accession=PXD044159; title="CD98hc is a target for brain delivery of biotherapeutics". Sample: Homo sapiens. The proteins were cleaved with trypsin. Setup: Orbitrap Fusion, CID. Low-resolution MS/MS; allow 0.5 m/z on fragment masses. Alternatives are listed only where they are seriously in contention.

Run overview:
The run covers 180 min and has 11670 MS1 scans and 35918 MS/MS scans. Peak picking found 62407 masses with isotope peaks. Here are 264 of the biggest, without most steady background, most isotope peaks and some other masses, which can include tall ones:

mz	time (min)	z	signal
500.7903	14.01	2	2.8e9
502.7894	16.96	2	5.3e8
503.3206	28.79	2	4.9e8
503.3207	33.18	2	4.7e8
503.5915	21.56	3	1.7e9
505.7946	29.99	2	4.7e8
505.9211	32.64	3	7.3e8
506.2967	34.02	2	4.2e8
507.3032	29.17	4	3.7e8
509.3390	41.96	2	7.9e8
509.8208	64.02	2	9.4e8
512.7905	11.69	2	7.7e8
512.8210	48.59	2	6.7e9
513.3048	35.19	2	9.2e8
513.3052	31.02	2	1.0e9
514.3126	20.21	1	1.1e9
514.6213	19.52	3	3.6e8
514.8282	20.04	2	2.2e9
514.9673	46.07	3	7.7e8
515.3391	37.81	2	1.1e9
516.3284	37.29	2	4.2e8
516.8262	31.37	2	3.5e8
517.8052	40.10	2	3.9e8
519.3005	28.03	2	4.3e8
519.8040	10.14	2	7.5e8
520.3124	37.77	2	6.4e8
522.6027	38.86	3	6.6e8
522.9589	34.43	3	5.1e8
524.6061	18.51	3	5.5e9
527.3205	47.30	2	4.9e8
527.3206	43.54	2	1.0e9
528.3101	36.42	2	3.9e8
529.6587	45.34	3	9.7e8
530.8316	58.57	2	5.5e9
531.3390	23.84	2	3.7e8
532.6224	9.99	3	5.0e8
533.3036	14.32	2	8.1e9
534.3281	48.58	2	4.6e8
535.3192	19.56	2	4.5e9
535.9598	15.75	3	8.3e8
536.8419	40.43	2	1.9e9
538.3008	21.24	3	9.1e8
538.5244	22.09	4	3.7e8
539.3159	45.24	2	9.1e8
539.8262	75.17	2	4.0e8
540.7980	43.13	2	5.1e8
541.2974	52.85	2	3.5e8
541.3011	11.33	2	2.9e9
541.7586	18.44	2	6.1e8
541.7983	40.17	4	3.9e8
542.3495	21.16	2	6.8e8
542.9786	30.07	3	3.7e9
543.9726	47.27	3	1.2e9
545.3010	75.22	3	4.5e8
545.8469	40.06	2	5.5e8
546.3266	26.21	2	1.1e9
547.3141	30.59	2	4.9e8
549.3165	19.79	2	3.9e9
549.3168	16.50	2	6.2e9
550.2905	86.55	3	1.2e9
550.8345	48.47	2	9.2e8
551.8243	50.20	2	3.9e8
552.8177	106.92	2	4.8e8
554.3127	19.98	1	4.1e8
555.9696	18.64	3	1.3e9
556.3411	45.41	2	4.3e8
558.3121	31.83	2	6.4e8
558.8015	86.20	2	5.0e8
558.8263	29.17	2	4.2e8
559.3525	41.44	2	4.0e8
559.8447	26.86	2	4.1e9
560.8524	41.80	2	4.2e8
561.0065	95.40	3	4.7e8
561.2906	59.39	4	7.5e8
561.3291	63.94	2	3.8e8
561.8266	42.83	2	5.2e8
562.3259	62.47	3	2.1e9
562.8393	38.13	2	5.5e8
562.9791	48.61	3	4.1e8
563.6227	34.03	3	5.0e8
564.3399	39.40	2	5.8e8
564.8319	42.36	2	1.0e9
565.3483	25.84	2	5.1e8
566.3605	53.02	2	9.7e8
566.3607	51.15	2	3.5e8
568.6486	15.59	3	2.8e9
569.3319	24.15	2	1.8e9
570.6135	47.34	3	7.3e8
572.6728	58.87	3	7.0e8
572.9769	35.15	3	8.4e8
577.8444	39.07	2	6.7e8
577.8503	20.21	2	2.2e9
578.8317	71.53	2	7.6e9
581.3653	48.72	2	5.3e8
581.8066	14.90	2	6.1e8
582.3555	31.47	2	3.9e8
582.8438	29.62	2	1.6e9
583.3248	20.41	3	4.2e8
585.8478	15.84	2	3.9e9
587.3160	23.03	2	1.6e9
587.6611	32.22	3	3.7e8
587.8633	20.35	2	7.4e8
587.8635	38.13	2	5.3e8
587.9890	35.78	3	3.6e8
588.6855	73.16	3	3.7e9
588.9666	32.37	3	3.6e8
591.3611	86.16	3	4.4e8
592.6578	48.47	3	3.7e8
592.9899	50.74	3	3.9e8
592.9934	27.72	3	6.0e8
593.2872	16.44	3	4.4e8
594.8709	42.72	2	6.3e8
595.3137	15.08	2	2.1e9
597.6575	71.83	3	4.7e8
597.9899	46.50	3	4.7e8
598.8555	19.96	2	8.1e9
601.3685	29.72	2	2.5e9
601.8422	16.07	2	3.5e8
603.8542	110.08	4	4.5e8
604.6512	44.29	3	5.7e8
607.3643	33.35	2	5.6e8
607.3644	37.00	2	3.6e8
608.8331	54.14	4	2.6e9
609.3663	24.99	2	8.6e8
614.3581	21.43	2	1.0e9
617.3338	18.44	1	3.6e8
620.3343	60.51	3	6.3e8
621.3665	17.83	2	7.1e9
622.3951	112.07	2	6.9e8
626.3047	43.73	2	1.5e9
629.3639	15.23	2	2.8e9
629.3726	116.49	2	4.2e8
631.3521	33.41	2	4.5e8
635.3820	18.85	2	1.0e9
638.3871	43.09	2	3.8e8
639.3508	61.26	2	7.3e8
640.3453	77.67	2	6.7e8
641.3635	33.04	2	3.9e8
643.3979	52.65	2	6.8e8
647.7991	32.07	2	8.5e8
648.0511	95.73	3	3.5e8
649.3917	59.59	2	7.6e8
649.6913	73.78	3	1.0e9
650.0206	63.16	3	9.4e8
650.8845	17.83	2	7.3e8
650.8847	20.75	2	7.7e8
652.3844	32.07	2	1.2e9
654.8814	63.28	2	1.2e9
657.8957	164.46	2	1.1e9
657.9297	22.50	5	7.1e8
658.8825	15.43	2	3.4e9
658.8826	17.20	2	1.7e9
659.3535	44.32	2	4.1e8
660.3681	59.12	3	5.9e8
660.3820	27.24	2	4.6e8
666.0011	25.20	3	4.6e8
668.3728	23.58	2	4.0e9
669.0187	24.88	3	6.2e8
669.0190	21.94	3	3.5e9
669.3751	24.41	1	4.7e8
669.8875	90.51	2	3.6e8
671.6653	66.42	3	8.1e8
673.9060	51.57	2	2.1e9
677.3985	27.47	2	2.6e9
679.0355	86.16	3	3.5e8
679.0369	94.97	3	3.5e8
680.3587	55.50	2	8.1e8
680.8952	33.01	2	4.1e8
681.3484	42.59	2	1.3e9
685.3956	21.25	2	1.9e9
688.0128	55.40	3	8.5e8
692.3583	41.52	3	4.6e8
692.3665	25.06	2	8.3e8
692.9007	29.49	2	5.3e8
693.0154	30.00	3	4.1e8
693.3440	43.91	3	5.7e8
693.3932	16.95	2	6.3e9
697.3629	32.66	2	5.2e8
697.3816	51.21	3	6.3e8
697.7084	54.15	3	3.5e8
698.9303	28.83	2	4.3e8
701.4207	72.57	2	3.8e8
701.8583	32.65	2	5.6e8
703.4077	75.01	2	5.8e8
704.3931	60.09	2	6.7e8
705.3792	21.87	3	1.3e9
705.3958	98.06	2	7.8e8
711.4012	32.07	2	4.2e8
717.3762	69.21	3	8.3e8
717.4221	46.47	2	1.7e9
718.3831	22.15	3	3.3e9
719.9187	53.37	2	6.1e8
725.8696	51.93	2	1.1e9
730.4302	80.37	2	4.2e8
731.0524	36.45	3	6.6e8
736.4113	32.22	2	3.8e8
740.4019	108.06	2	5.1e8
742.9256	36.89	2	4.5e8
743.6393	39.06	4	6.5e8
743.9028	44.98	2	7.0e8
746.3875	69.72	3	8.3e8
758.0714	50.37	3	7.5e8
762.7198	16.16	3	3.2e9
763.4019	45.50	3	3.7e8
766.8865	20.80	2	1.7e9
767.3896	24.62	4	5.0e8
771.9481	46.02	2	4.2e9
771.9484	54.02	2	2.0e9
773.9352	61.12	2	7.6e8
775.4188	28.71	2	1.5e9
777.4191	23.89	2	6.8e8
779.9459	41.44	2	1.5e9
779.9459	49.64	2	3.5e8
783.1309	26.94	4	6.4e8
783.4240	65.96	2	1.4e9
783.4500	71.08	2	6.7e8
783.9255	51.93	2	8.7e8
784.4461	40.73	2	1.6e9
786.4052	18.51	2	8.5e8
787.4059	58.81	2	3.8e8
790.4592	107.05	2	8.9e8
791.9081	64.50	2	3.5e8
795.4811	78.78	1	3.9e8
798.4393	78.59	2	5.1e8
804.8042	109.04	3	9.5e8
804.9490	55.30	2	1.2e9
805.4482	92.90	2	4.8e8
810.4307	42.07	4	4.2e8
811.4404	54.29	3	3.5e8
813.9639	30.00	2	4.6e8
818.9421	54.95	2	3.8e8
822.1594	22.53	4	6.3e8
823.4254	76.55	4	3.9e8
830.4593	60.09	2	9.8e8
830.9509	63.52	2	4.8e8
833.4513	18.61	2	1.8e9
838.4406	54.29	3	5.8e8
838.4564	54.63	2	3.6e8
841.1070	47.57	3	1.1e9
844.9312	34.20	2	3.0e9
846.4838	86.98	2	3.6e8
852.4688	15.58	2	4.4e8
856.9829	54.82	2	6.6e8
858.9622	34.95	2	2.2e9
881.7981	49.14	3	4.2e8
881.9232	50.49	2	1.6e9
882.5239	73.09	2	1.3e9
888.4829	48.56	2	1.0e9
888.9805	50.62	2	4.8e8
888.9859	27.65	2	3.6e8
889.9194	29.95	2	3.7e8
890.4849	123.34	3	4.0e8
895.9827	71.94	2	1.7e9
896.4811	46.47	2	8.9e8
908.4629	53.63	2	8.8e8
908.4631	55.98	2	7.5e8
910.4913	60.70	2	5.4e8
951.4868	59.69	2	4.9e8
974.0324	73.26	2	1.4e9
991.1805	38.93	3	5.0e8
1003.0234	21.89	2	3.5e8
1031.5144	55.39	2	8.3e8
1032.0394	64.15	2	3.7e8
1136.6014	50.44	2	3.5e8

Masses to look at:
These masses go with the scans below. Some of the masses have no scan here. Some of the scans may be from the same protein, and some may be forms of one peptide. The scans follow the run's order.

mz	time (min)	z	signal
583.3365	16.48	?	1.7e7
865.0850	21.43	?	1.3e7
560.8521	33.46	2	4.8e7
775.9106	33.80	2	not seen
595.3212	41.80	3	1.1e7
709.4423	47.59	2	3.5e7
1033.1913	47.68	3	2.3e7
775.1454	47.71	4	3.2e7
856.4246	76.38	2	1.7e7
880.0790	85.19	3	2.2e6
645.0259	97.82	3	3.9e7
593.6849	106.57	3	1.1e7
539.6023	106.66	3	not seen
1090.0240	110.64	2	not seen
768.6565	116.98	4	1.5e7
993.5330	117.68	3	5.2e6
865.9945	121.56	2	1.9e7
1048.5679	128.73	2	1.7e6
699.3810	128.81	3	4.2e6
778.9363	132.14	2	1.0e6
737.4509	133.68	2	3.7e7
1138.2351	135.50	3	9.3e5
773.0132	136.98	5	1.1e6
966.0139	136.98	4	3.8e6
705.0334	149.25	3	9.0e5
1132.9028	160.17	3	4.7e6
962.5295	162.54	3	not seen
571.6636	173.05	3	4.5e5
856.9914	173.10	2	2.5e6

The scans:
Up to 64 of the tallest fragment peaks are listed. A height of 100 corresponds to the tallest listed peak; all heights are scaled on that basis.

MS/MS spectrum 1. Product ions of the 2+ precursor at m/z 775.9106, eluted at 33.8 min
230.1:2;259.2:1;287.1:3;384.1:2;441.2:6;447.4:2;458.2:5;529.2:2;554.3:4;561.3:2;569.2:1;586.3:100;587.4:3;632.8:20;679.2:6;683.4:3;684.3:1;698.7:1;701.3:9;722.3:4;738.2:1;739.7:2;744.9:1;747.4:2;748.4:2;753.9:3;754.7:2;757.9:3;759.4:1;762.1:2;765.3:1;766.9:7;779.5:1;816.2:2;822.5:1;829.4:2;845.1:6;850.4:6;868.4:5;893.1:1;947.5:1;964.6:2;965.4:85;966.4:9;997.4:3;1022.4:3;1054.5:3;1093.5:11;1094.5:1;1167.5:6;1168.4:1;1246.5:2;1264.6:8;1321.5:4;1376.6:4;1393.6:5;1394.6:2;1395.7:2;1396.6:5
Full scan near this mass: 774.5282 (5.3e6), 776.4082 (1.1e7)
Sequence: [TMT6plex]-GGGAGGAGLHFAGHR 85%
Protein: Adenomatous polyposis coli protein 2 (APC2, O95996)
Peak labels: a1 = 259.2 | b1 = 287.1 | b5 = 529.2 | b6 = 586.3 | b6 13C = 587.4 | y14++ = 632.8 | prec-H2O++ = 766.9 | y9 = 965.4 | y9 13C = 966.4 | y10 = 1022.4 | b11-H2O = 1093.5 | b11-H2O 13C = 1094.5 | y14 = 1264.6 | b14 = 1376.6

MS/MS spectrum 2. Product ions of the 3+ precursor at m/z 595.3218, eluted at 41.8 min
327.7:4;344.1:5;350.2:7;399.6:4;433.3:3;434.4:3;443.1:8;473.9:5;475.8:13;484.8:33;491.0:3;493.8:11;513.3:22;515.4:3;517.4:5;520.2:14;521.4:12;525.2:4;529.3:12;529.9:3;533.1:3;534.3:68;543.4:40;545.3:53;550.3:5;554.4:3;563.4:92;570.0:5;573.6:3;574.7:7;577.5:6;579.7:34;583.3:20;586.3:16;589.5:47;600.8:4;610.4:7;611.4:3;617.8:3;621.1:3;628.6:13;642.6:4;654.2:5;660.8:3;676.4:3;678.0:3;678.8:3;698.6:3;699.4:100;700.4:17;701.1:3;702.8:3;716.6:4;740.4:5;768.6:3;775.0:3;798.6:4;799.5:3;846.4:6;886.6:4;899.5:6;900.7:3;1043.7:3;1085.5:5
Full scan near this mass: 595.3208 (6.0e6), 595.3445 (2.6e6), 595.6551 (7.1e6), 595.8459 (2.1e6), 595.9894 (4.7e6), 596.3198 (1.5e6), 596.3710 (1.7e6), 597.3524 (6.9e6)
Sequence: [TMT6plex]-GTEHSGSTVPSILNR 99%
Protein: V-type proton ATPase 116 kDa subunit a 1 (ATP6V0A1, Q93050)
Peak labels: b8-H2O++ or y9-H2O++ = 484.8 | b8++ or y9++ = 493.8 | y10-H2O++ = 513.3 | y4 = 515.4 | b3 = 517.4 | b9-H2O++ = 534.3 | b9++ = 543.4 | prec-H2O+++ = 589.5 | b4 = 654.2 | y6 = 699.4 | y6 13C = 700.4 | y8 = 899.5 | y8 13C = 900.7 | y10 = 1043.7 | b9 = 1085.5

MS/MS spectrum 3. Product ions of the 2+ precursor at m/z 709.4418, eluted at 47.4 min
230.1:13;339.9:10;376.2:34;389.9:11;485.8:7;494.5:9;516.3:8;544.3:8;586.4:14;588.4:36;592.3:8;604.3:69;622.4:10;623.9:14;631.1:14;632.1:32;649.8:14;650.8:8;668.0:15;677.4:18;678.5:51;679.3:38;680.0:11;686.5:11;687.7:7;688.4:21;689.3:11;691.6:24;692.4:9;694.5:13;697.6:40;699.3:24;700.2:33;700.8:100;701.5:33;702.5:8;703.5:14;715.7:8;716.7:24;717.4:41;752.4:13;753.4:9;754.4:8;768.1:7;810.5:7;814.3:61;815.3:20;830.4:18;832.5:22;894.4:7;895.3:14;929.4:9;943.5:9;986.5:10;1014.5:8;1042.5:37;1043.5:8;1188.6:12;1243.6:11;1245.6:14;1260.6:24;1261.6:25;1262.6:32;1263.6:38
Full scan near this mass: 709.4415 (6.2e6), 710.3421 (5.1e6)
Sequence: [TMT6plex]-LSRDELVK[TMT6plex] 99%
Protein: Collagen alpha-1(VI) chain (COL6A1, P12109)
Peak labels: y1 = 376.2 | y6-H2O++ = 485.8 | b3 = 586.4 | y3 = 588.4 | prec-H2O++ = 700.8 | y4 = 717.4 | b5 = 830.4 | y5 = 832.5 | b6 = 943.5 | b7 = 1042.5 | b7 13C = 1043.5

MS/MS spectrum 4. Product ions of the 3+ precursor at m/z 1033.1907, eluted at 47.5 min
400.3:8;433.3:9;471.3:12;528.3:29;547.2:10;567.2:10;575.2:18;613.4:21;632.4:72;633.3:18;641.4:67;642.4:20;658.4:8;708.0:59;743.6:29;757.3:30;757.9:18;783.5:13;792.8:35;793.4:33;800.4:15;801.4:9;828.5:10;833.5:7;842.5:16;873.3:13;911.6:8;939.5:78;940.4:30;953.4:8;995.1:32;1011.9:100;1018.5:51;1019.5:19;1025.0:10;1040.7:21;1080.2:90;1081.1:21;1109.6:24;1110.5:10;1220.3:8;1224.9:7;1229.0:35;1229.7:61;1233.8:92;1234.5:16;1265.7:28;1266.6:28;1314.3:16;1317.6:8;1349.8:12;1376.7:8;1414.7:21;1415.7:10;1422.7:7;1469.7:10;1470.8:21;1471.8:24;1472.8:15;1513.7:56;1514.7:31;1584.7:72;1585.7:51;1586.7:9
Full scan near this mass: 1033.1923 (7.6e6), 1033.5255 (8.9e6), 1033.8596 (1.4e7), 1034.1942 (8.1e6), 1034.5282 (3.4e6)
Sequence: [TMT6plex]-GLAGLP[Oxidation]GQP[Oxidation]GPP[Oxidation]GHP[Oxidation]GPP[Oxidation]GEP[Oxidation]GTDGAAGK[TMT6plex] 70%
Protein: Collagen alpha-1(XVI) chain (COL16A1, Q07092), if the peptide is right
Peak labels: b2 = 400.3 | y2 = 433.3 | b3 = 471.3 | b4 = 528.3 | a5 = 613.4 | y5 = 632.4 | y5 13C = 633.3 | b5 = 641.4 | b5 13C = 642.4 | y13++ = 708.0 | b14++ = 757.3 | a7 = 783.5 | y15++ = 792.8 | b16-H2O++ = 833.5 | b16++ = 842.5 | a8 = 911.6 | b8 = 939.5 | b8 13C = 940.4 | y19++ = 995.1 | y9 = 1018.5 | y9 13C = 1019.5 | b20++ = 1040.7 | y21++ = 1080.2 | b10 = 1109.6 | b10 13C = 1110.5 | y24-H2O++ = 1220.3 | y24++ = 1229.0 | b24++ = 1233.8 | y26++ = 1314.3 | y12 = 1317.6 | y27++ = 1349.8 | b13 = 1376.7 | y13 = 1414.7 | y13 13C = 1415.7 | y14 = 1471.8 | y14 13C = 1472.8 | b14 = 1513.7 | b14 13C = 1514.7 | y15 = 1584.7 | y15 13C = 1585.7

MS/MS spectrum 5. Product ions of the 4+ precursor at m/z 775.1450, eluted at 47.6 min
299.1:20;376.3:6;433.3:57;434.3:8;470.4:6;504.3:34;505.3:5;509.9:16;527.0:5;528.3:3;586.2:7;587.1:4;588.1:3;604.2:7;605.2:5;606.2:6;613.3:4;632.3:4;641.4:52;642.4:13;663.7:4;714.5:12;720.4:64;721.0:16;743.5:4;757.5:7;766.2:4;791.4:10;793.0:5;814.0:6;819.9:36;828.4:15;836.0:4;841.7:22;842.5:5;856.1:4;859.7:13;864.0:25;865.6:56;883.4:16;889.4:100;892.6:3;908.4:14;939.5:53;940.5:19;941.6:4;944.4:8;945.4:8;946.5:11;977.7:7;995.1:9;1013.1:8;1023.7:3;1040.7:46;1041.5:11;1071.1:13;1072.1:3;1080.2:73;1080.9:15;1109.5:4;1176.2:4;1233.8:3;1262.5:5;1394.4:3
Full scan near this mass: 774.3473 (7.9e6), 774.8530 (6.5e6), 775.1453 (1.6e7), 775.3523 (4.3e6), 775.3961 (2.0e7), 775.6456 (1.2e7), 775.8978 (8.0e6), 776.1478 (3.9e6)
Sequence: [TMT6plex]-GLAGLP[Oxidation]GQP[Oxidation]GPP[Oxidation]GHP[Oxidation]GPP[Oxidation]GEP[Oxidation]GTDGAAGK[TMT6plex] 70%
Protein: Collagen alpha-1(XVI) chain (COL16A1, Q07092), if the peptide is right
Peak labels: y1 = 376.3 | y2 = 433.3 | y2 13C = 434.3 | y3 = 504.3 | y3 13C = 505.3 | y9++ = 509.9 | b4 = 528.3 | y5 = 632.3 | b5 = 641.4 | b5 13C = 642.4 | y21-H2O+++ = 714.5 | y21+++ = 720.4 | y15++ = 793.0 | y24+++ = 819.9 | b8 = 939.5 | b8 13C = 940.5 | y18++ = 946.5 | y19++ = 995.1 | y20++ = 1023.7 | b20++ = 1040.7 | y21-H2O++ = 1071.1 | y21++ = 1080.2 | b10 = 1109.5 | b23++ = 1176.2 | b24++ = 1233.8

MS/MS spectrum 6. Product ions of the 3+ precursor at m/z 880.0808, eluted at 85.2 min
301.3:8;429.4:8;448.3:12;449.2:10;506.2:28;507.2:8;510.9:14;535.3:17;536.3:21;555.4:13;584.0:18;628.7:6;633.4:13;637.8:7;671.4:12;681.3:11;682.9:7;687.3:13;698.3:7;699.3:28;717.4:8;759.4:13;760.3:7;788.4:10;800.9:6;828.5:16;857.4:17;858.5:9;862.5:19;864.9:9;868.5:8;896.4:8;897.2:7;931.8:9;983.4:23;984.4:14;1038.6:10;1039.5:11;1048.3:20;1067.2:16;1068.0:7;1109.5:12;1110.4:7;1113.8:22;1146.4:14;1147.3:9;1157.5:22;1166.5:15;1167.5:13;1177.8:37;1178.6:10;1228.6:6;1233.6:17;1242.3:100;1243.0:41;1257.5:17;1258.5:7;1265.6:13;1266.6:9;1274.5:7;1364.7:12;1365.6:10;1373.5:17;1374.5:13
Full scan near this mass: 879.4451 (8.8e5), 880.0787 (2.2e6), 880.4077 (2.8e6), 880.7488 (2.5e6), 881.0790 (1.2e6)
Sequence: [TMT6plex]-FEPGQSYAGVVQYSHSQMQEH 99%
Protein: Collagen alpha-1(VI) chain (COL6A1, P12109)
Peak labels: b2 = 506.2 | b2 13C = 507.2 | b8++ = 555.4 | y10-H2O++ = 628.7 | b10++ = 633.4 | y10++ = 637.8 | b11++ = 682.9 | y11++ = 687.3 | y6 = 759.4 | y6 13C = 760.3 | b5 = 788.4 | y14++ = 800.9 | b13++ = 828.5 | b6-H2O = 857.4 | b6-H2O 13C = 858.5 | y7 = 896.4 | y8 = 983.4 | y8 13C = 984.4 | b7 = 1038.6 | b17++ = 1048.3 | y19++ = 1067.2 | b8 = 1109.5 | b8 13C = 1110.4 | b18++ = 1113.8 | y9 = 1146.4 | y9 13C = 1147.3 | b9 = 1166.5 | b9 13C = 1167.5 | b19++ = 1177.8 | b20++ = 1242.3 | b10 = 1265.6 | b10 13C = 1266.6 | y10 = 1274.5 | b11 = 1364.7 | b11 13C = 1365.6 | y11 = 1373.5 | y11 13C = 1374.5

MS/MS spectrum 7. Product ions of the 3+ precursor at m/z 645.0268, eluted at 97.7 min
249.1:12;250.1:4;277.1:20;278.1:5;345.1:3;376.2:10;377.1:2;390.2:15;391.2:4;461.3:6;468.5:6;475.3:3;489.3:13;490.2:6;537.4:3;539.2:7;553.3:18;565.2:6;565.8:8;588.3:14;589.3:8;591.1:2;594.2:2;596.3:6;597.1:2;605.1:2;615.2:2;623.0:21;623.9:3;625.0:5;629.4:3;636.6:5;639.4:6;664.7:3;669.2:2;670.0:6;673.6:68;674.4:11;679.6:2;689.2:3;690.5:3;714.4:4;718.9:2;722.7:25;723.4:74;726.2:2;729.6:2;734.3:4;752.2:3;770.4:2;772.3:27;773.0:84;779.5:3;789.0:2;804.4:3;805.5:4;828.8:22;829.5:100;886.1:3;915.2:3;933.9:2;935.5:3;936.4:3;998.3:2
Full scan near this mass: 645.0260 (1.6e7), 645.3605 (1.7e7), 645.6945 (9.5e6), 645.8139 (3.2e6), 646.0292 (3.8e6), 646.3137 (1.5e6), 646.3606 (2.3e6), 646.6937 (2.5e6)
Sequence: YLIVVTDGHPLEGYK[TMT6plex] 99%
Protein: Collagen alpha-1(VI) chain (COL6A1, P12109)
Peak labels: a2 = 249.1 | b2 = 277.1 | y1 = 376.2 | y1 13C = 377.1 | b3 = 390.2 | b3 13C = 391.2 | a4 = 461.3 | b4 = 489.3 | b4 13C = 490.2 | y13+++ = 553.3 | y8++ = 565.2 | b5 = 588.3 | y3 = 596.3 | y3 13C = 597.1 | y9++ = 623.0 | y10++ = 673.6 | y11++ = 722.7 | y12++ = 772.3 | b14++ = 779.5 | b7 = 804.4 | y13++ = 828.8 | y6 = 935.5

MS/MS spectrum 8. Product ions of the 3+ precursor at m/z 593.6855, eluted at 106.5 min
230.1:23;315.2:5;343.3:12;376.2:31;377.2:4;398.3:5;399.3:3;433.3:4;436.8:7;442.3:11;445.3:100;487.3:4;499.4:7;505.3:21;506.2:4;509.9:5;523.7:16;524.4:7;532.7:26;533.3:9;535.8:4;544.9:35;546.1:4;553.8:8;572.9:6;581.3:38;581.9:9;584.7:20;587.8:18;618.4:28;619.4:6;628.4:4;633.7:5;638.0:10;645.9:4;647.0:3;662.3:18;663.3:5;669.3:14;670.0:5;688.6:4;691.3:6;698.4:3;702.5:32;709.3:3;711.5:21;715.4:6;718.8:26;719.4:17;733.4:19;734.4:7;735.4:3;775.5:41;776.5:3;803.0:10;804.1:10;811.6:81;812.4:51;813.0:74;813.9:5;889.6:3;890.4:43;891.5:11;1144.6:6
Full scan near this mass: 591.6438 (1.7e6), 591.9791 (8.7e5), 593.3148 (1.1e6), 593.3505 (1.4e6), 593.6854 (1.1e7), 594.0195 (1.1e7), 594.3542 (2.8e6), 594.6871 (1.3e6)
Sequence: [TMT6plex]-LVGYLDRN[Deamidated]LEK[TMT6plex] 99%
Protein: Prosaposin (PSAP, P07602)
Peak labels: a1 = 315.2 | b1 = 343.3 | y1 = 376.2 | y1 13C = 377.2 | b2 = 442.3 | y5++ = 445.3 | y2-H2O = 487.3 | b3 = 499.4 | y2 = 505.3 | y2 13C = 506.2 | b7++ = 523.7 | b8++ = 581.3 | prec-H2O+++ = 587.8 | y3 = 618.4 | y3 13C = 619.4 | b9++ = 638.0 | b4 = 662.3 | b4 13C = 663.3 | y9++ = 669.3 | b10++ = 702.5 | y4-H2O = 715.4 | y10++ = 718.8 | y4 = 733.4 | y4 13C = 734.4 | b5 = 775.5 | b5 13C = 776.5 | y5 = 889.6 | b6 = 890.4 | b6 13C = 891.5 | b8-NH3 = 1144.6

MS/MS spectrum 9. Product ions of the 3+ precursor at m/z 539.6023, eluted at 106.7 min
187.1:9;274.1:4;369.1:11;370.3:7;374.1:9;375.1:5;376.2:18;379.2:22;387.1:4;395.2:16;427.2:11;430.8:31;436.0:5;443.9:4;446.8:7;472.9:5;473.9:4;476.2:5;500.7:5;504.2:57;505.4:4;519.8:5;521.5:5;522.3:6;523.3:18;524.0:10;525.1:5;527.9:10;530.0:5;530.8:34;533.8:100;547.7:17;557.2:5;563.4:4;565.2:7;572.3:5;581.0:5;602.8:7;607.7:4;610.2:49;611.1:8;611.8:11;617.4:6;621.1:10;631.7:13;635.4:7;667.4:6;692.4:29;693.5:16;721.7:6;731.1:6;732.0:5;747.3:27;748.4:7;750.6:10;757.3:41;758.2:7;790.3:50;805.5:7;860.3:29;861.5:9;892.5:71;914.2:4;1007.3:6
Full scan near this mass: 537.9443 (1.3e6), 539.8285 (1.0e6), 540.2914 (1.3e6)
Sequence: [TMT6plex]-EMEQLFSQYGR 99%
Protein: ELAV-like protein 3 (ELAVL3, Q14576)
Peak labels: b4++ = 374.1 | y6++ = 379.2 | y3 = 395.2 | y7-NH3++ or y7-H2O++ = 427.2 | b5++ = 430.8 | b6++ = 504.2 | y4 = 523.3 | prec-H2O+++ = 533.8 | b7++ = 547.7 | y5 = 610.2 | y5 13C = 611.1 | b8++ = 611.8 | b4 = 747.3 | b4 13C = 748.4 | y6 = 757.3 | y6 13C = 758.2 | b5 = 860.3 | b5 13C = 861.5

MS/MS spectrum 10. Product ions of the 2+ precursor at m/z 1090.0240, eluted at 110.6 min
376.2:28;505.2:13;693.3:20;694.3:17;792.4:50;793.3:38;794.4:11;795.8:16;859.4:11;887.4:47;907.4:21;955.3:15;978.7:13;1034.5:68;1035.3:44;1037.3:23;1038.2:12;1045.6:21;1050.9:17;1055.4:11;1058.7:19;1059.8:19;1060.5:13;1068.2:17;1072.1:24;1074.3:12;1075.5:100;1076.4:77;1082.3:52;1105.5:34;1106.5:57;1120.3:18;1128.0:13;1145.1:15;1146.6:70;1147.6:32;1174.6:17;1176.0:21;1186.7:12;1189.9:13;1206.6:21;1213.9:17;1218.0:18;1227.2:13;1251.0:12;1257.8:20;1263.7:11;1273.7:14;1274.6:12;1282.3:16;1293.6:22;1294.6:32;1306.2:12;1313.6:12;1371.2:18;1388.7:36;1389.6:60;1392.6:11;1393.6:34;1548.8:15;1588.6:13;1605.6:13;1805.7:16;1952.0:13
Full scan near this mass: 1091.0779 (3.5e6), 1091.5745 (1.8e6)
Sequence: not identified

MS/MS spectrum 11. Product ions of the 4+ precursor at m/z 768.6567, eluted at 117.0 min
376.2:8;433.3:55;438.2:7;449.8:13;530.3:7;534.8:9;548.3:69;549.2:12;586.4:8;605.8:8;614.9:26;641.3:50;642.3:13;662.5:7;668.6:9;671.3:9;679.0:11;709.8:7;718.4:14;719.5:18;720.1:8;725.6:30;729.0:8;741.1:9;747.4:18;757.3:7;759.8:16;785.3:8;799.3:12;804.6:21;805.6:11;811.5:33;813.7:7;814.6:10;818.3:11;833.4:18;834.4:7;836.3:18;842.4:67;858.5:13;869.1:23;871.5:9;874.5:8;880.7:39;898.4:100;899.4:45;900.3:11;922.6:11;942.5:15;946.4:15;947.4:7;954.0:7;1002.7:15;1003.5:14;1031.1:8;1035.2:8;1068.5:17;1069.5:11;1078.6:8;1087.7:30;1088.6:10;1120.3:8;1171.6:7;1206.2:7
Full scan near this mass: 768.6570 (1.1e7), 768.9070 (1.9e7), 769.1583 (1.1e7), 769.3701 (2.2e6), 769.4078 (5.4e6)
Sequence: [TMT6plex]-GPSGLP[Oxidation]GSP[Oxidation]GPP[Oxidation]GPP[Oxidation]GIQGPAGLDGLDGK[TMT6plex] 65%
Protein: Collagen alpha-1(XVI) chain (COL16A1, Q07092), if the peptide is right
Peak labels: y1 = 376.2 | y2 = 433.3 | y3-H2O = 530.3 | y3 = 548.3 | y3 13C = 549.2 | y10++ = 586.4 | y11++ = 614.9 | b5 = 641.3 | b5 13C = 642.3 | y12++ = 679.0 | y5 = 718.4 | b7 = 811.5 | y6 = 833.4 | y6 13C = 834.4 | b17++ = 858.5 | y16++ = 869.1 | b8 = 898.4 | b8 13C = 899.4 | b18++ = 922.6 | y7 = 946.4 | y7 13C = 947.4 | y18++ = 954.0 | y19++ = 1002.7 | y8 = 1003.5 | y20++ = 1031.1 | b21++ = 1035.2 | b10 = 1068.5 | b10 13C = 1069.5 | y21-H2O++ = 1078.6 | y21++ = 1087.7 | b23++ = 1120.3 | y10 = 1171.6 | b25++ = 1206.2

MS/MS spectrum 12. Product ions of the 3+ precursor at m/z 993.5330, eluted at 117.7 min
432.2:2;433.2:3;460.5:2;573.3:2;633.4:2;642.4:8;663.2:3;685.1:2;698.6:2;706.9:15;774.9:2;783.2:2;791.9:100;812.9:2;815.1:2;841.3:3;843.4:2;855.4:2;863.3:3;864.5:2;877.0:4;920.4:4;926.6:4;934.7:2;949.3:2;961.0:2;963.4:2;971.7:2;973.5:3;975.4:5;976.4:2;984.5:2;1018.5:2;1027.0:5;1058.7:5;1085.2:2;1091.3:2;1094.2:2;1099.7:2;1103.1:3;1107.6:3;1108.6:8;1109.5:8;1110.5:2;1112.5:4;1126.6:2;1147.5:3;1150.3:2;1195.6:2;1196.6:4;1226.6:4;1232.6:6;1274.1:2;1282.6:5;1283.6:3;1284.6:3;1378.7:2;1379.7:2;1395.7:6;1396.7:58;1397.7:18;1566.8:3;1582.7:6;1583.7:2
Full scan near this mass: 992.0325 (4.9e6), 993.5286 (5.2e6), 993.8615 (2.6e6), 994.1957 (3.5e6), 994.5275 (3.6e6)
Sequence: [TMT6plex]-GDIGIGIAGENGLP[Oxidation]GPP[Oxidation]GPQGPP[Oxidation]GYGK[TMT6plex] 30%
Protein: Collagen alpha-1(XVI) chain (COL16A1, Q07092), if the peptide is right
Peak labels: y6++ = 432.2 | y2 = 433.2 | y9++ = 573.3 | b12++ = 642.4 | y12++ = 706.9 | b15-H2O++ = 774.9 | y14++ = 791.9 | b7 = 855.4 | y6 = 863.3 | y16++ = 877.0 | y7 = 920.4 | b8 = 926.6 | y19++ = 1027.0 | b21++ = 1058.7 | b10 = 1112.5 | y22++ = 1147.5 | b11 = 1226.6 | y24++ = 1232.6 | b13-NH3 = 1379.7 | y12-NH3 = 1395.7 | b13 = 1396.7 | b13 13C = 1397.7 | b15 = 1566.8 | y14 = 1582.7 | y14 13C = 1583.7

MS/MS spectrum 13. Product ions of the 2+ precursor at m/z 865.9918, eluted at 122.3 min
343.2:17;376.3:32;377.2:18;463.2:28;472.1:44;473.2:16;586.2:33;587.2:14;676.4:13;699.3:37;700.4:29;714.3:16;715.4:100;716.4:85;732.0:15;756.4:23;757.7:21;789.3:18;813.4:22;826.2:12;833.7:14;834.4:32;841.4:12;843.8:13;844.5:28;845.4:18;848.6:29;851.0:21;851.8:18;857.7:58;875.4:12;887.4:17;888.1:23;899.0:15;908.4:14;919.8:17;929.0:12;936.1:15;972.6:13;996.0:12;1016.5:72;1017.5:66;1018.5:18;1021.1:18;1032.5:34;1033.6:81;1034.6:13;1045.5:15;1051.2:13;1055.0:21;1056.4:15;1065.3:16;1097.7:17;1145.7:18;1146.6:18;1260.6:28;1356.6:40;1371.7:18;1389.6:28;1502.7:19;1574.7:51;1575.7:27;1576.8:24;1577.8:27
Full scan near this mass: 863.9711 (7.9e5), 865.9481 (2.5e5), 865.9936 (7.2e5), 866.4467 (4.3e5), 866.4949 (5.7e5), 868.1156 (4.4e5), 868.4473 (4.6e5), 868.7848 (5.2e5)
Sequence: [TMT6plex]-LENIGMEPLEK[TMT6plex] 99%
Protein: Trafficking protein particle complex subunit 9 (TRAPPC9, Q96Q05)
Peak labels: b1 = 343.2 | y1 = 376.3 | b2 = 472.1 | b2 13C = 473.2 | b3 = 586.2 | b3 13C = 587.2 | b4 = 699.3 | y4 = 715.4 | b5 = 756.4 | y5 = 844.5 | y5 13C = 845.4 | b6 = 887.4 | b7 = 1016.5 | y7 = 1032.5 | y8 = 1145.7 | y10-NH3 = 1371.7

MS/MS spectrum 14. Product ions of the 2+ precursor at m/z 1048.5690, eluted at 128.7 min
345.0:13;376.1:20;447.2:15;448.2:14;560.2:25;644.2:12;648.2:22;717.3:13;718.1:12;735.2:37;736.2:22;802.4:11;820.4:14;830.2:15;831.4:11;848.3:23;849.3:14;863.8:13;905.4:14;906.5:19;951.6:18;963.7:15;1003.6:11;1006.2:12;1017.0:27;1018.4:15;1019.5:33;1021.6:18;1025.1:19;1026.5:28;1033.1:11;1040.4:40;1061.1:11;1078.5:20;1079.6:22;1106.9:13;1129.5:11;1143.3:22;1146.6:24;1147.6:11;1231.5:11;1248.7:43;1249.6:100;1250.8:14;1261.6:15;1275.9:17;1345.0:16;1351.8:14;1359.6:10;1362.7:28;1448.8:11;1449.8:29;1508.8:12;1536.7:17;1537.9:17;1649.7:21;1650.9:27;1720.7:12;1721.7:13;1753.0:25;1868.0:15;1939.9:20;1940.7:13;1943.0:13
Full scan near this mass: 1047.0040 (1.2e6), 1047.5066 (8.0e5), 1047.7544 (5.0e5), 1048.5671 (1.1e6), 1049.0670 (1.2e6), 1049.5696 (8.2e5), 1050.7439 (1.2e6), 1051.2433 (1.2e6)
Sequence: [TMT6plex]-DSSESIGLQNFEIAK[TMT6plex] 99%
Protein: Collagen alpha-1(VI) chain (COL6A1, P12109)
Peak labels: b1 = 345.0 | y1 = 376.1 | y2 = 447.2 | y3 = 560.2 | b4 = 648.2 | b5-H2O = 717.3 | b5 = 735.2 | b5 13C = 736.2 | a6 = 820.4 | b6 = 848.3 | b6 13C = 849.3 | b7 = 905.4 | b8 = 1018.4 | prec-NH3++ = 1040.4 | y7 = 1078.5 | b9-NH3 = 1129.5 | b9 = 1146.6 | b9 13C = 1147.6 | y9 = 1248.7 | y11 = 1448.8 | b12 = 1536.7 | b13 = 1649.7 | b14 = 1720.7 | b14 13C = 1721.7

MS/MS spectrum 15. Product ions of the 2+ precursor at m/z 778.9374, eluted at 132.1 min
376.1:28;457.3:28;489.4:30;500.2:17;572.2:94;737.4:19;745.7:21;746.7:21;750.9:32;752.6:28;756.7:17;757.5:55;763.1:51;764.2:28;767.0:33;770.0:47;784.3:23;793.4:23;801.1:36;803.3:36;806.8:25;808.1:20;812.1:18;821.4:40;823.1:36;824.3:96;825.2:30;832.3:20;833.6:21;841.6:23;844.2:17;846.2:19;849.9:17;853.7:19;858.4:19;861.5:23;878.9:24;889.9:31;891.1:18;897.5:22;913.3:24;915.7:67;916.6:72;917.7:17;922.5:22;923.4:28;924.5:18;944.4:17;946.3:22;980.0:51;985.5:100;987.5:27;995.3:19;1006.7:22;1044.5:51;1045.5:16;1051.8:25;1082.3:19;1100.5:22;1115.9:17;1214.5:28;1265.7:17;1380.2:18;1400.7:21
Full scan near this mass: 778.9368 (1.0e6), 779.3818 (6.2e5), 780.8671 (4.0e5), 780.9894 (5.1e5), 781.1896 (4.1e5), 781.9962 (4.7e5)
Sequence: [TMT6plex]-INDVIC[Carbamidomethyl]LPVER 55%
Protein: BBSome complex member BBS7 (BBS7, Q8IWZ6), if the peptide is right
Peak labels: b2 = 457.3 | y4 = 500.2 | b3 = 572.2 | prec-H2O++ = 770.0 | b5 = 784.3 | b6 = 944.4 | y8 = 985.5 | y9 = 1100.5 | y10 = 1214.5

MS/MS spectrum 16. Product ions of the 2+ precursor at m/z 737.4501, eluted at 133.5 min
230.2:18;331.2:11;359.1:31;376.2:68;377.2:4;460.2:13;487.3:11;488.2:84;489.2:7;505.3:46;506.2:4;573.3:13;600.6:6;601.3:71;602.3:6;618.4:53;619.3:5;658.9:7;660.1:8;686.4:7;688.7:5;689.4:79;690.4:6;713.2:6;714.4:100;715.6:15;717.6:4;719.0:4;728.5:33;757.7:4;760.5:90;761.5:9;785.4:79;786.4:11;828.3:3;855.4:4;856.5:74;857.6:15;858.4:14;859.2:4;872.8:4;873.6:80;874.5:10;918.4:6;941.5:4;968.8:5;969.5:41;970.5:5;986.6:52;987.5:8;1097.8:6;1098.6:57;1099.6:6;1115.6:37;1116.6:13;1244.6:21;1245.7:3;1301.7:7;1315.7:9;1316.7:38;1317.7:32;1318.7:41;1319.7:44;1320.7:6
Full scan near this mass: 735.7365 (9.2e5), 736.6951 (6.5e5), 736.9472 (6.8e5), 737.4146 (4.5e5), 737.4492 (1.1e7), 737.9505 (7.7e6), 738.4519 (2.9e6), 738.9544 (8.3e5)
Sequence: [TMT6plex]-Q[Deamidated]EILAALEK[TMT6plex] 99%
Protein: Prosaposin (PSAP, P07602)
Peak labels: a1 = 331.2 | b1 = 359.1 | y1 = 376.2 | y1 13C = 377.2 | a2 = 460.2 | y2-H2O = 487.3 | b2 = 488.2 | b2 13C = 489.2 | y2 = 505.3 | y2 13C = 506.2 | a3 = 573.3 | b3 = 601.3 | b3 13C = 602.3 | y3 = 618.4 | y3 13C = 619.3 | a4 = 686.4 | y4 = 689.4 | y4 13C = 690.4 | b4 = 714.4 | b4 13C = 715.6 | prec-H2O++ = 728.5 | y5 = 760.5 | y5 13C = 761.5 | b5 = 785.4 | b5 13C = 786.4 | b6 = 856.5 | b6 13C = 857.6 | y6 = 873.6 | y6 13C = 874.5 | a7 = 941.5 | b7 = 969.5 | b7 13C = 970.5 | y7 = 986.6 | y7 13C = 987.5 | y8-H2O = 1097.8 | b8 = 1098.6 | b8 13C = 1099.6 | y8 = 1115.6 | y8 13C = 1116.6

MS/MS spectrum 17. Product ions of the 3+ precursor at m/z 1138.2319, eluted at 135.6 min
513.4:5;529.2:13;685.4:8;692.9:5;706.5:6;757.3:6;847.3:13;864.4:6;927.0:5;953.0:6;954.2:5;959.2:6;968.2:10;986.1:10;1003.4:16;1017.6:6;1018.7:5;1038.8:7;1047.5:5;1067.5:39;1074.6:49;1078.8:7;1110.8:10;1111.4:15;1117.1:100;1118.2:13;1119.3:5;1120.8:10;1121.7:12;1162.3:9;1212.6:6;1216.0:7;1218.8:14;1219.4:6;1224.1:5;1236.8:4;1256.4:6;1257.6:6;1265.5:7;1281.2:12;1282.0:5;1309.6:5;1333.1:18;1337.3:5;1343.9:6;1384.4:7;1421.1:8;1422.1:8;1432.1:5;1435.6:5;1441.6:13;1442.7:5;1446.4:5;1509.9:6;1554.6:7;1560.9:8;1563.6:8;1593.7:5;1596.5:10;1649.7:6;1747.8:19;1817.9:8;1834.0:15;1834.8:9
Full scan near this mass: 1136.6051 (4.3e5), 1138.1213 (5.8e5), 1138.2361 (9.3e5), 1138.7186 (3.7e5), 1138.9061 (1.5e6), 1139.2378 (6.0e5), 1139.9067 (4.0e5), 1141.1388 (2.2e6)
Sequence: [TMT6plex]-GPEGPQGPP[Oxidation]GHQGPPGPDEC[Carbamidomethyl]EILDIIM[Oxidation]K[TMT6plex] 65%; else [TMT6plex]-GPEGPQGP[Oxidation]PGHQGPPGPDEC[Carbamidomethyl]EILDIIM[Oxidation]K[TMT6plex] 5%
Too few site-determining ions to place the modification firmly.
Protein: Collagen alpha-1(VI) chain (COL6A1, P12109), if the peptide is right
Peak labels, assuming the first: b3 = 513.4 | b12++ = 692.9 | b16++ = 847.3 | y5 = 864.4 | b18++ = 953.0 | b19++ = 1017.6 | b21++ = 1162.3 | b22++ = 1218.8 | y21++ = 1281.2 | y22++ = 1309.6 | y24++ = 1422.1 | b13 = 1441.6 | b13 13C = 1442.7

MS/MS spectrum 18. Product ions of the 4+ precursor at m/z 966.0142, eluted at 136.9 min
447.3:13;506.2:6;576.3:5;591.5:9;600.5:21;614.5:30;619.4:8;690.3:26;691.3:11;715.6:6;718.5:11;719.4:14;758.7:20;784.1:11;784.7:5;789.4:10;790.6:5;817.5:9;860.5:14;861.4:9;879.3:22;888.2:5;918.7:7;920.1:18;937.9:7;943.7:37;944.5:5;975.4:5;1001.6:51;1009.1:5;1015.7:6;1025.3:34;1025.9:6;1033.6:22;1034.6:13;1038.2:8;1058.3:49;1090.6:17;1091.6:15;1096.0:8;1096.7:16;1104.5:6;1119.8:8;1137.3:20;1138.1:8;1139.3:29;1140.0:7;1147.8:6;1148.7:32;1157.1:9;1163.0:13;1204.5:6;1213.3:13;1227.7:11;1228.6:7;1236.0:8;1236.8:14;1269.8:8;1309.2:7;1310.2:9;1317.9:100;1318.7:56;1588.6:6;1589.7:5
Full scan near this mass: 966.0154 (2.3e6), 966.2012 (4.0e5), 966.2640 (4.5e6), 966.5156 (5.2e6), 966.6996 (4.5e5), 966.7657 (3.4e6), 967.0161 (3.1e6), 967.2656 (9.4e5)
Sequence: [TMT6plex]-YLIVVTDGHPLEGYK[TMT6plex]EPC[Carbamidomethyl]GGLEDAVNEAK[TMT6plex] 99%
Protein: Collagen alpha-1(VI) chain (COL6A1, P12109)
Peak labels: y2 = 447.3 | b2 = 506.2 | y3 = 576.3 | b9++ = 614.5 | b3 = 619.4 | y4 = 690.3 | y4 13C = 691.3 | b4 = 718.5 | b11++ = 719.4 | b16+++ = 758.7 | b12++ = 784.1 | y5 = 789.4 | y5 13C = 790.6 | b5 = 817.5 | y6 = 860.5 | y6 13C = 861.4 | b21+++ = 920.1 | y22+++ = 943.7 | y7 = 975.4 | b23+++ = 1001.6 | b24+++ = 1025.3 | b7 = 1033.6 | b7 13C = 1034.6 | y15++ = 1038.2 | b25+++ = 1058.3 | b8 = 1090.6 | y8 = 1104.5 | b16++ = 1137.3 | y17-H2O++ or b27+++ = 1139.3 | b9 = 1227.7 | b9 13C = 1228.6 | y20++ = 1317.9 | y13 = 1588.6 | y13 13C = 1589.7

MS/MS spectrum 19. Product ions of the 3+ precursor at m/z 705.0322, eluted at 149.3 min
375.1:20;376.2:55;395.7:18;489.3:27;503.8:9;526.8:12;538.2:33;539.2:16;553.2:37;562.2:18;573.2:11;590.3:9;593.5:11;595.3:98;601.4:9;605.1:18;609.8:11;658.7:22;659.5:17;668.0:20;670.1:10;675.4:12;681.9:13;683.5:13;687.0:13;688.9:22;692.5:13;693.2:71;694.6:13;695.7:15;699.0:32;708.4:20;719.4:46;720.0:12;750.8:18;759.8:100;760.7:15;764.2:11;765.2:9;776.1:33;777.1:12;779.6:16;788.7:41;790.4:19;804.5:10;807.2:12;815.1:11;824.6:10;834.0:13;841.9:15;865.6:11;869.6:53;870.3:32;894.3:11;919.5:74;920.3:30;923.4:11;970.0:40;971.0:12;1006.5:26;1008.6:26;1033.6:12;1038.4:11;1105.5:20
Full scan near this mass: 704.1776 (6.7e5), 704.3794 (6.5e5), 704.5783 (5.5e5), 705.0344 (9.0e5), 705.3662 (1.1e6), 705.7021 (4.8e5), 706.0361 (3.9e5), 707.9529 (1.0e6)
Sequence: [TMT6plex]-FINDATDVNDALGYVTR 99%
Protein: Collagen alpha-1(VI) chain (COL6A1, P12109)
Peak labels: y3 = 375.1 | y4 = 538.2 | b8++ = 553.2 | y5 = 595.3 | b9-H2O++ = 601.4 | b10++ = 668.0 | prec-H2O+++ = 699.0 | y6 = 708.4 | b4 = 719.4 | b12-H2O++ = 750.8 | b12++ = 759.8 | b13++ = 788.7 | b5 = 790.4 | b15++ = 919.5 | b16++ = 970.0 | b7 = 1006.5 | y9 = 1008.6 | b8 = 1105.5

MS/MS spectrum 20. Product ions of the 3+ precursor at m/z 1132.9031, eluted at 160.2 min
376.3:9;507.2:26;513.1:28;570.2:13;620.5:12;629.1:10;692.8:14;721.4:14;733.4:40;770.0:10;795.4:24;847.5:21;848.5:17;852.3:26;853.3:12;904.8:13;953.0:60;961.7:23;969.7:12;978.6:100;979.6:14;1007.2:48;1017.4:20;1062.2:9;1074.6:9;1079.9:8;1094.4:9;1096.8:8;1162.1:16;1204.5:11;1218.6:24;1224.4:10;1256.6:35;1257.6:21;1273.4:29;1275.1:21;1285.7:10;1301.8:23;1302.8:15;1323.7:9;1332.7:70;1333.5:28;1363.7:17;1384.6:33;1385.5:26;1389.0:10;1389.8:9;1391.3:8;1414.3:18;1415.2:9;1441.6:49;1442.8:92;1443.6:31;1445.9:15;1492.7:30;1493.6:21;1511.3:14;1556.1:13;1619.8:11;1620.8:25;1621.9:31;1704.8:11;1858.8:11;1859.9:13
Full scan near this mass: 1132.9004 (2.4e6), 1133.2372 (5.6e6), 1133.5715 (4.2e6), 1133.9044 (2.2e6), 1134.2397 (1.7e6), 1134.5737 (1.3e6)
Sequence: [TMT6plex]-GPEGPQGPP[Oxidation]GHQGPPGPDEC[Carbamidomethyl]EILDIIMK[TMT6plex] 70%
Protein: Collagen alpha-1(VI) chain (COL6A1, P12109), if the peptide is right
Peak labels: y1 = 376.3 | y2 = 507.2 | b3 = 513.1 | b4 = 570.2 | b12++ = 692.8 | b13++ = 721.4 | y4 = 733.4 | b14++ = 770.0 | b6 = 795.4 | b7 = 852.3 | b7 13C = 853.3 | b18++ = 953.0 | y15++ = 978.6 | y16++ = 1007.2 | b19++ = 1017.4 | y7 = 1074.6 | b21++ = 1162.1 | b22++ = 1218.6 | y20++ = 1224.4 | b11 = 1256.6 | b11 13C = 1257.6 | y21++ = 1273.4 | b23++ = 1275.1 | y22++ = 1301.8 | b24-H2O++ = 1323.7 | b24++ = 1332.7 | y9 = 1363.7 | b12 = 1384.6 | b12 13C = 1385.5 | b25++ = 1389.0 | y24++ = 1414.3 | b13 = 1441.6 | y25++ = 1442.8 | b26++ = 1445.9 | y10 = 1492.7 | y10 13C = 1493.6 | b27++ = 1511.3 | y27++ = 1556.1 | y12 = 1704.8 | y14 = 1858.8 | y14 13C = 1859.9

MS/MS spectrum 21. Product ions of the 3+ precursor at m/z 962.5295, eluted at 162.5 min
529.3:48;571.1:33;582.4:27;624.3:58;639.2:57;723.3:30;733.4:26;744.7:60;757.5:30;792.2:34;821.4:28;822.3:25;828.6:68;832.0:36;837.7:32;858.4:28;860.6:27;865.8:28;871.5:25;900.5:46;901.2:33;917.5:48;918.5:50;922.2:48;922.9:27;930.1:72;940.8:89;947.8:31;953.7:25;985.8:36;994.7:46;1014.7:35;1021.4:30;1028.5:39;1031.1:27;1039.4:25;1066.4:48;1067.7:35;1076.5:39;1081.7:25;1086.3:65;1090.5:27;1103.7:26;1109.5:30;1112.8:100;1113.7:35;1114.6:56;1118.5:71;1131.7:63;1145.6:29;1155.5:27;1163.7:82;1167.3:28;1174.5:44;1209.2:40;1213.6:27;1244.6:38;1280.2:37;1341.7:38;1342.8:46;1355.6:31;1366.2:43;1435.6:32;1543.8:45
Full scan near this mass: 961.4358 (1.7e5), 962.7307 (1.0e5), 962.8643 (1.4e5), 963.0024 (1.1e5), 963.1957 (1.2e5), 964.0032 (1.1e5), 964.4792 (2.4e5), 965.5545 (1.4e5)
Sequence: [TMT6plex]-DQSTPIIEVEGPLLSDTHVTFK[TMT6plex] picked at isotope +1 85%
Protein: Nuclear receptor subfamily 2 group C member 2 (NR2C2, P49116)
Peak labels: y8++ = 582.4 | y3 = 624.3 | y4 = 723.3 | y5 = 860.6 | b6 = 871.5 | b16-H2O++ = 953.7 | y7 = 1076.5 | b18++ = 1081.7 | y18-H2O++ = 1103.7 | y18++ = 1112.8 | y8-H2O = 1145.6 | y8 = 1163.7 | b10 = 1341.7 | y12 = 1543.8

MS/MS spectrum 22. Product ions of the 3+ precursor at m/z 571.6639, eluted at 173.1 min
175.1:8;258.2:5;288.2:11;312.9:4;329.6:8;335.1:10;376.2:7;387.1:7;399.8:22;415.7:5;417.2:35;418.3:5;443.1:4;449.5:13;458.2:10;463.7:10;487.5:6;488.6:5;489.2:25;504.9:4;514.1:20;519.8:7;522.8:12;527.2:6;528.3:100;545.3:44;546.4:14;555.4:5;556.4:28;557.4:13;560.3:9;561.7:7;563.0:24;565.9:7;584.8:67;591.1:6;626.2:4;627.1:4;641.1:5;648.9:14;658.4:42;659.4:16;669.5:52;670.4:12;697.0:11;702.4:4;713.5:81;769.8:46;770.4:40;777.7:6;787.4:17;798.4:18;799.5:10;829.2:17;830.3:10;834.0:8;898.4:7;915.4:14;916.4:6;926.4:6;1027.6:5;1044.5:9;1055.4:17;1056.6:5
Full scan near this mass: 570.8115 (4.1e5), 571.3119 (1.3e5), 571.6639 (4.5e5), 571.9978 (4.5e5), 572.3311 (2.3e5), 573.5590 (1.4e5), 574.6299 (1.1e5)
Sequence: [TMT6plex]-VNLLEQELQELR 99%
Protein: Leucine zipper putative tumor suppressor 1 (LZTS1, Q9Y250)
Peak labels: y1 = 175.1 | y2 = 288.2 | b5++ = 399.8 | y3 = 417.2 | y3 13C = 418.3 | b2 = 443.1 | y7++ = 458.2 | b6++ = 463.7 | y8++ = 522.8 | y4-H2O = 527.2 | a3 or b7++ = 528.3 | y4 = 545.3 | y4 13C = 546.4 | b3 = 556.4 | b3 13C = 557.4 | b8++ = 584.8 | b9++ = 648.9 | y5 = 658.4 | y5 13C = 659.4 | b4 = 669.5 | b4 13C = 670.4 | b10++ = 713.5 | b11++ = 769.8 | y6 = 787.4 | b5 = 798.4 | b5 13C = 799.5 | y7 = 915.4 | y7 13C = 916.4 | b6 = 926.4 | y8 = 1044.5 | b7 = 1055.4 | b7 13C = 1056.6

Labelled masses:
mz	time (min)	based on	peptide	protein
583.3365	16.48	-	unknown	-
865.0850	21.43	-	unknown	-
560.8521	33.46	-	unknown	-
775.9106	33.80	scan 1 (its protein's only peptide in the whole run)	[TMT6plex]-GGGAGGAGLHFAGHR	APC2 (rests on one peptide)
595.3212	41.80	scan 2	[TMT6plex]-GTEHSGSTVPSILNR	ATP6V0A1
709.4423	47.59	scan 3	[TMT6plex]-LSRDELVK[TMT6plex]	COL6A1
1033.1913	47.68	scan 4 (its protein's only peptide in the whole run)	[TMT6plex]-GLAGLP[Oxidation]GQP[Oxidation]GPP[Oxidation]GHP[Oxidation]GPP[Oxidation]GEP[Oxidation]GTDGAAGK[TMT6plex] (uncertain)	COL16A1, if the peptide is right (rests on one peptide)
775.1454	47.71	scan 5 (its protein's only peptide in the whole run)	[TMT6plex]-GLAGLP[Oxidation]GQP[Oxidation]GPP[Oxidation]GHP[Oxidation]GPP[Oxidation]GEP[Oxidation]GTDGAAGK[TMT6plex] (uncertain)	COL16A1, if the peptide is right (rests on one peptide)
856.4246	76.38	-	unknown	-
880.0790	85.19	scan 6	[TMT6plex]-FEPGQSYAGVVQYSHSQMQEH	COL6A1
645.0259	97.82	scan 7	YLIVVTDGHPLEGYK[TMT6plex]	COL6A1
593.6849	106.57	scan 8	[TMT6plex]-LVGYLDRN[Deamidated]LEK[TMT6plex]	PSAP
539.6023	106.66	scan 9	[TMT6plex]-EMEQLFSQYGR	ELAVL3
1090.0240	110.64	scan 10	unknown	-
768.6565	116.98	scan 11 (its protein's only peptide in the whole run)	[TMT6plex]-GPSGLP[Oxidation]GSP[Oxidation]GPP[Oxidation]GPP[Oxidation]GIQGPAGLDGLDGK[TMT6plex] (uncertain)	COL16A1, if the peptide is right (rests on one peptide)
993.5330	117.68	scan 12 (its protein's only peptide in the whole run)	[TMT6plex]-GDIGIGIAGENGLP[Oxidation]GPP[Oxidation]GPQGPP[Oxidation]GYGK[TMT6plex] (only a guess)	COL16A1, if the peptide is right (rests on one peptide)
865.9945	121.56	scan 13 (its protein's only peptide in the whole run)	[TMT6plex]-LENIGMEPLEK[TMT6plex]	TRAPPC9 (rests on one peptide)
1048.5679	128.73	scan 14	[TMT6plex]-DSSESIGLQNFEIAK[TMT6plex]	COL6A1
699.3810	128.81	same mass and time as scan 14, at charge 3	[TMT6plex]-DSSESIGLQNFEIAK[TMT6plex]	COL6A1
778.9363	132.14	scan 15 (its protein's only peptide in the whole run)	[TMT6plex]-INDVIC[Carbamidomethyl]LPVER (uncertain)	BBS7, if the peptide is right (rests on one peptide)
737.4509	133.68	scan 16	[TMT6plex]-Q[Deamidated]EILAALEK[TMT6plex]	PSAP
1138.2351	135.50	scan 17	[TMT6plex]-GPEGPQGPP[Oxidation]GHQGPPGPDEC[Carbamidomethyl]EILDIIM[Oxidation]K[TMT6plex] (uncertain)	COL6A1, if the peptide is right
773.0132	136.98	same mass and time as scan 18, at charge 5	[TMT6plex]-YLIVVTDGHPLEGYK[TMT6plex]EPC[Carbamidomethyl]GGLEDAVNEAK[TMT6plex]	COL6A1
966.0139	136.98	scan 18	[TMT6plex]-YLIVVTDGHPLEGYK[TMT6plex]EPC[Carbamidomethyl]GGLEDAVNEAK[TMT6plex]	COL6A1
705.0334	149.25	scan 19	[TMT6plex]-FINDATDVNDALGYVTR	COL6A1
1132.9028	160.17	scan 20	[TMT6plex]-GPEGPQGPP[Oxidation]GHQGPPGPDEC[Carbamidomethyl]EILDIIMK[TMT6plex] (uncertain)	COL6A1, if the peptide is right
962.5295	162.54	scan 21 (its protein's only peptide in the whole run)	[TMT6plex]-DQSTPIIEVEGPLLSDTHVTFK[TMT6plex] picked at isotope +1	NR2C2 (rests on one peptide)
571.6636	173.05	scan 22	[TMT6plex]-VNLLEQELQELR	LZTS1
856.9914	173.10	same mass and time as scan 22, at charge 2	[TMT6plex]-VNLLEQELQELR	LZTS1

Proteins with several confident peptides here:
- Scans 3, 6, 7, 14, 18 and 19: 6 peptides of Collagen alpha-1(VI) chain (COL6A1, P12109). These scans cover residues 152-180, 621-635, 645-673 and 909-925 of its 1028 residues. Scans 17 and 20 may belong here too.
- Scans 8 and 16: 2 peptides of Prosaposin (PSAP, P07602). These scans cover residues 415-425 and 430-438 of its 524 residues.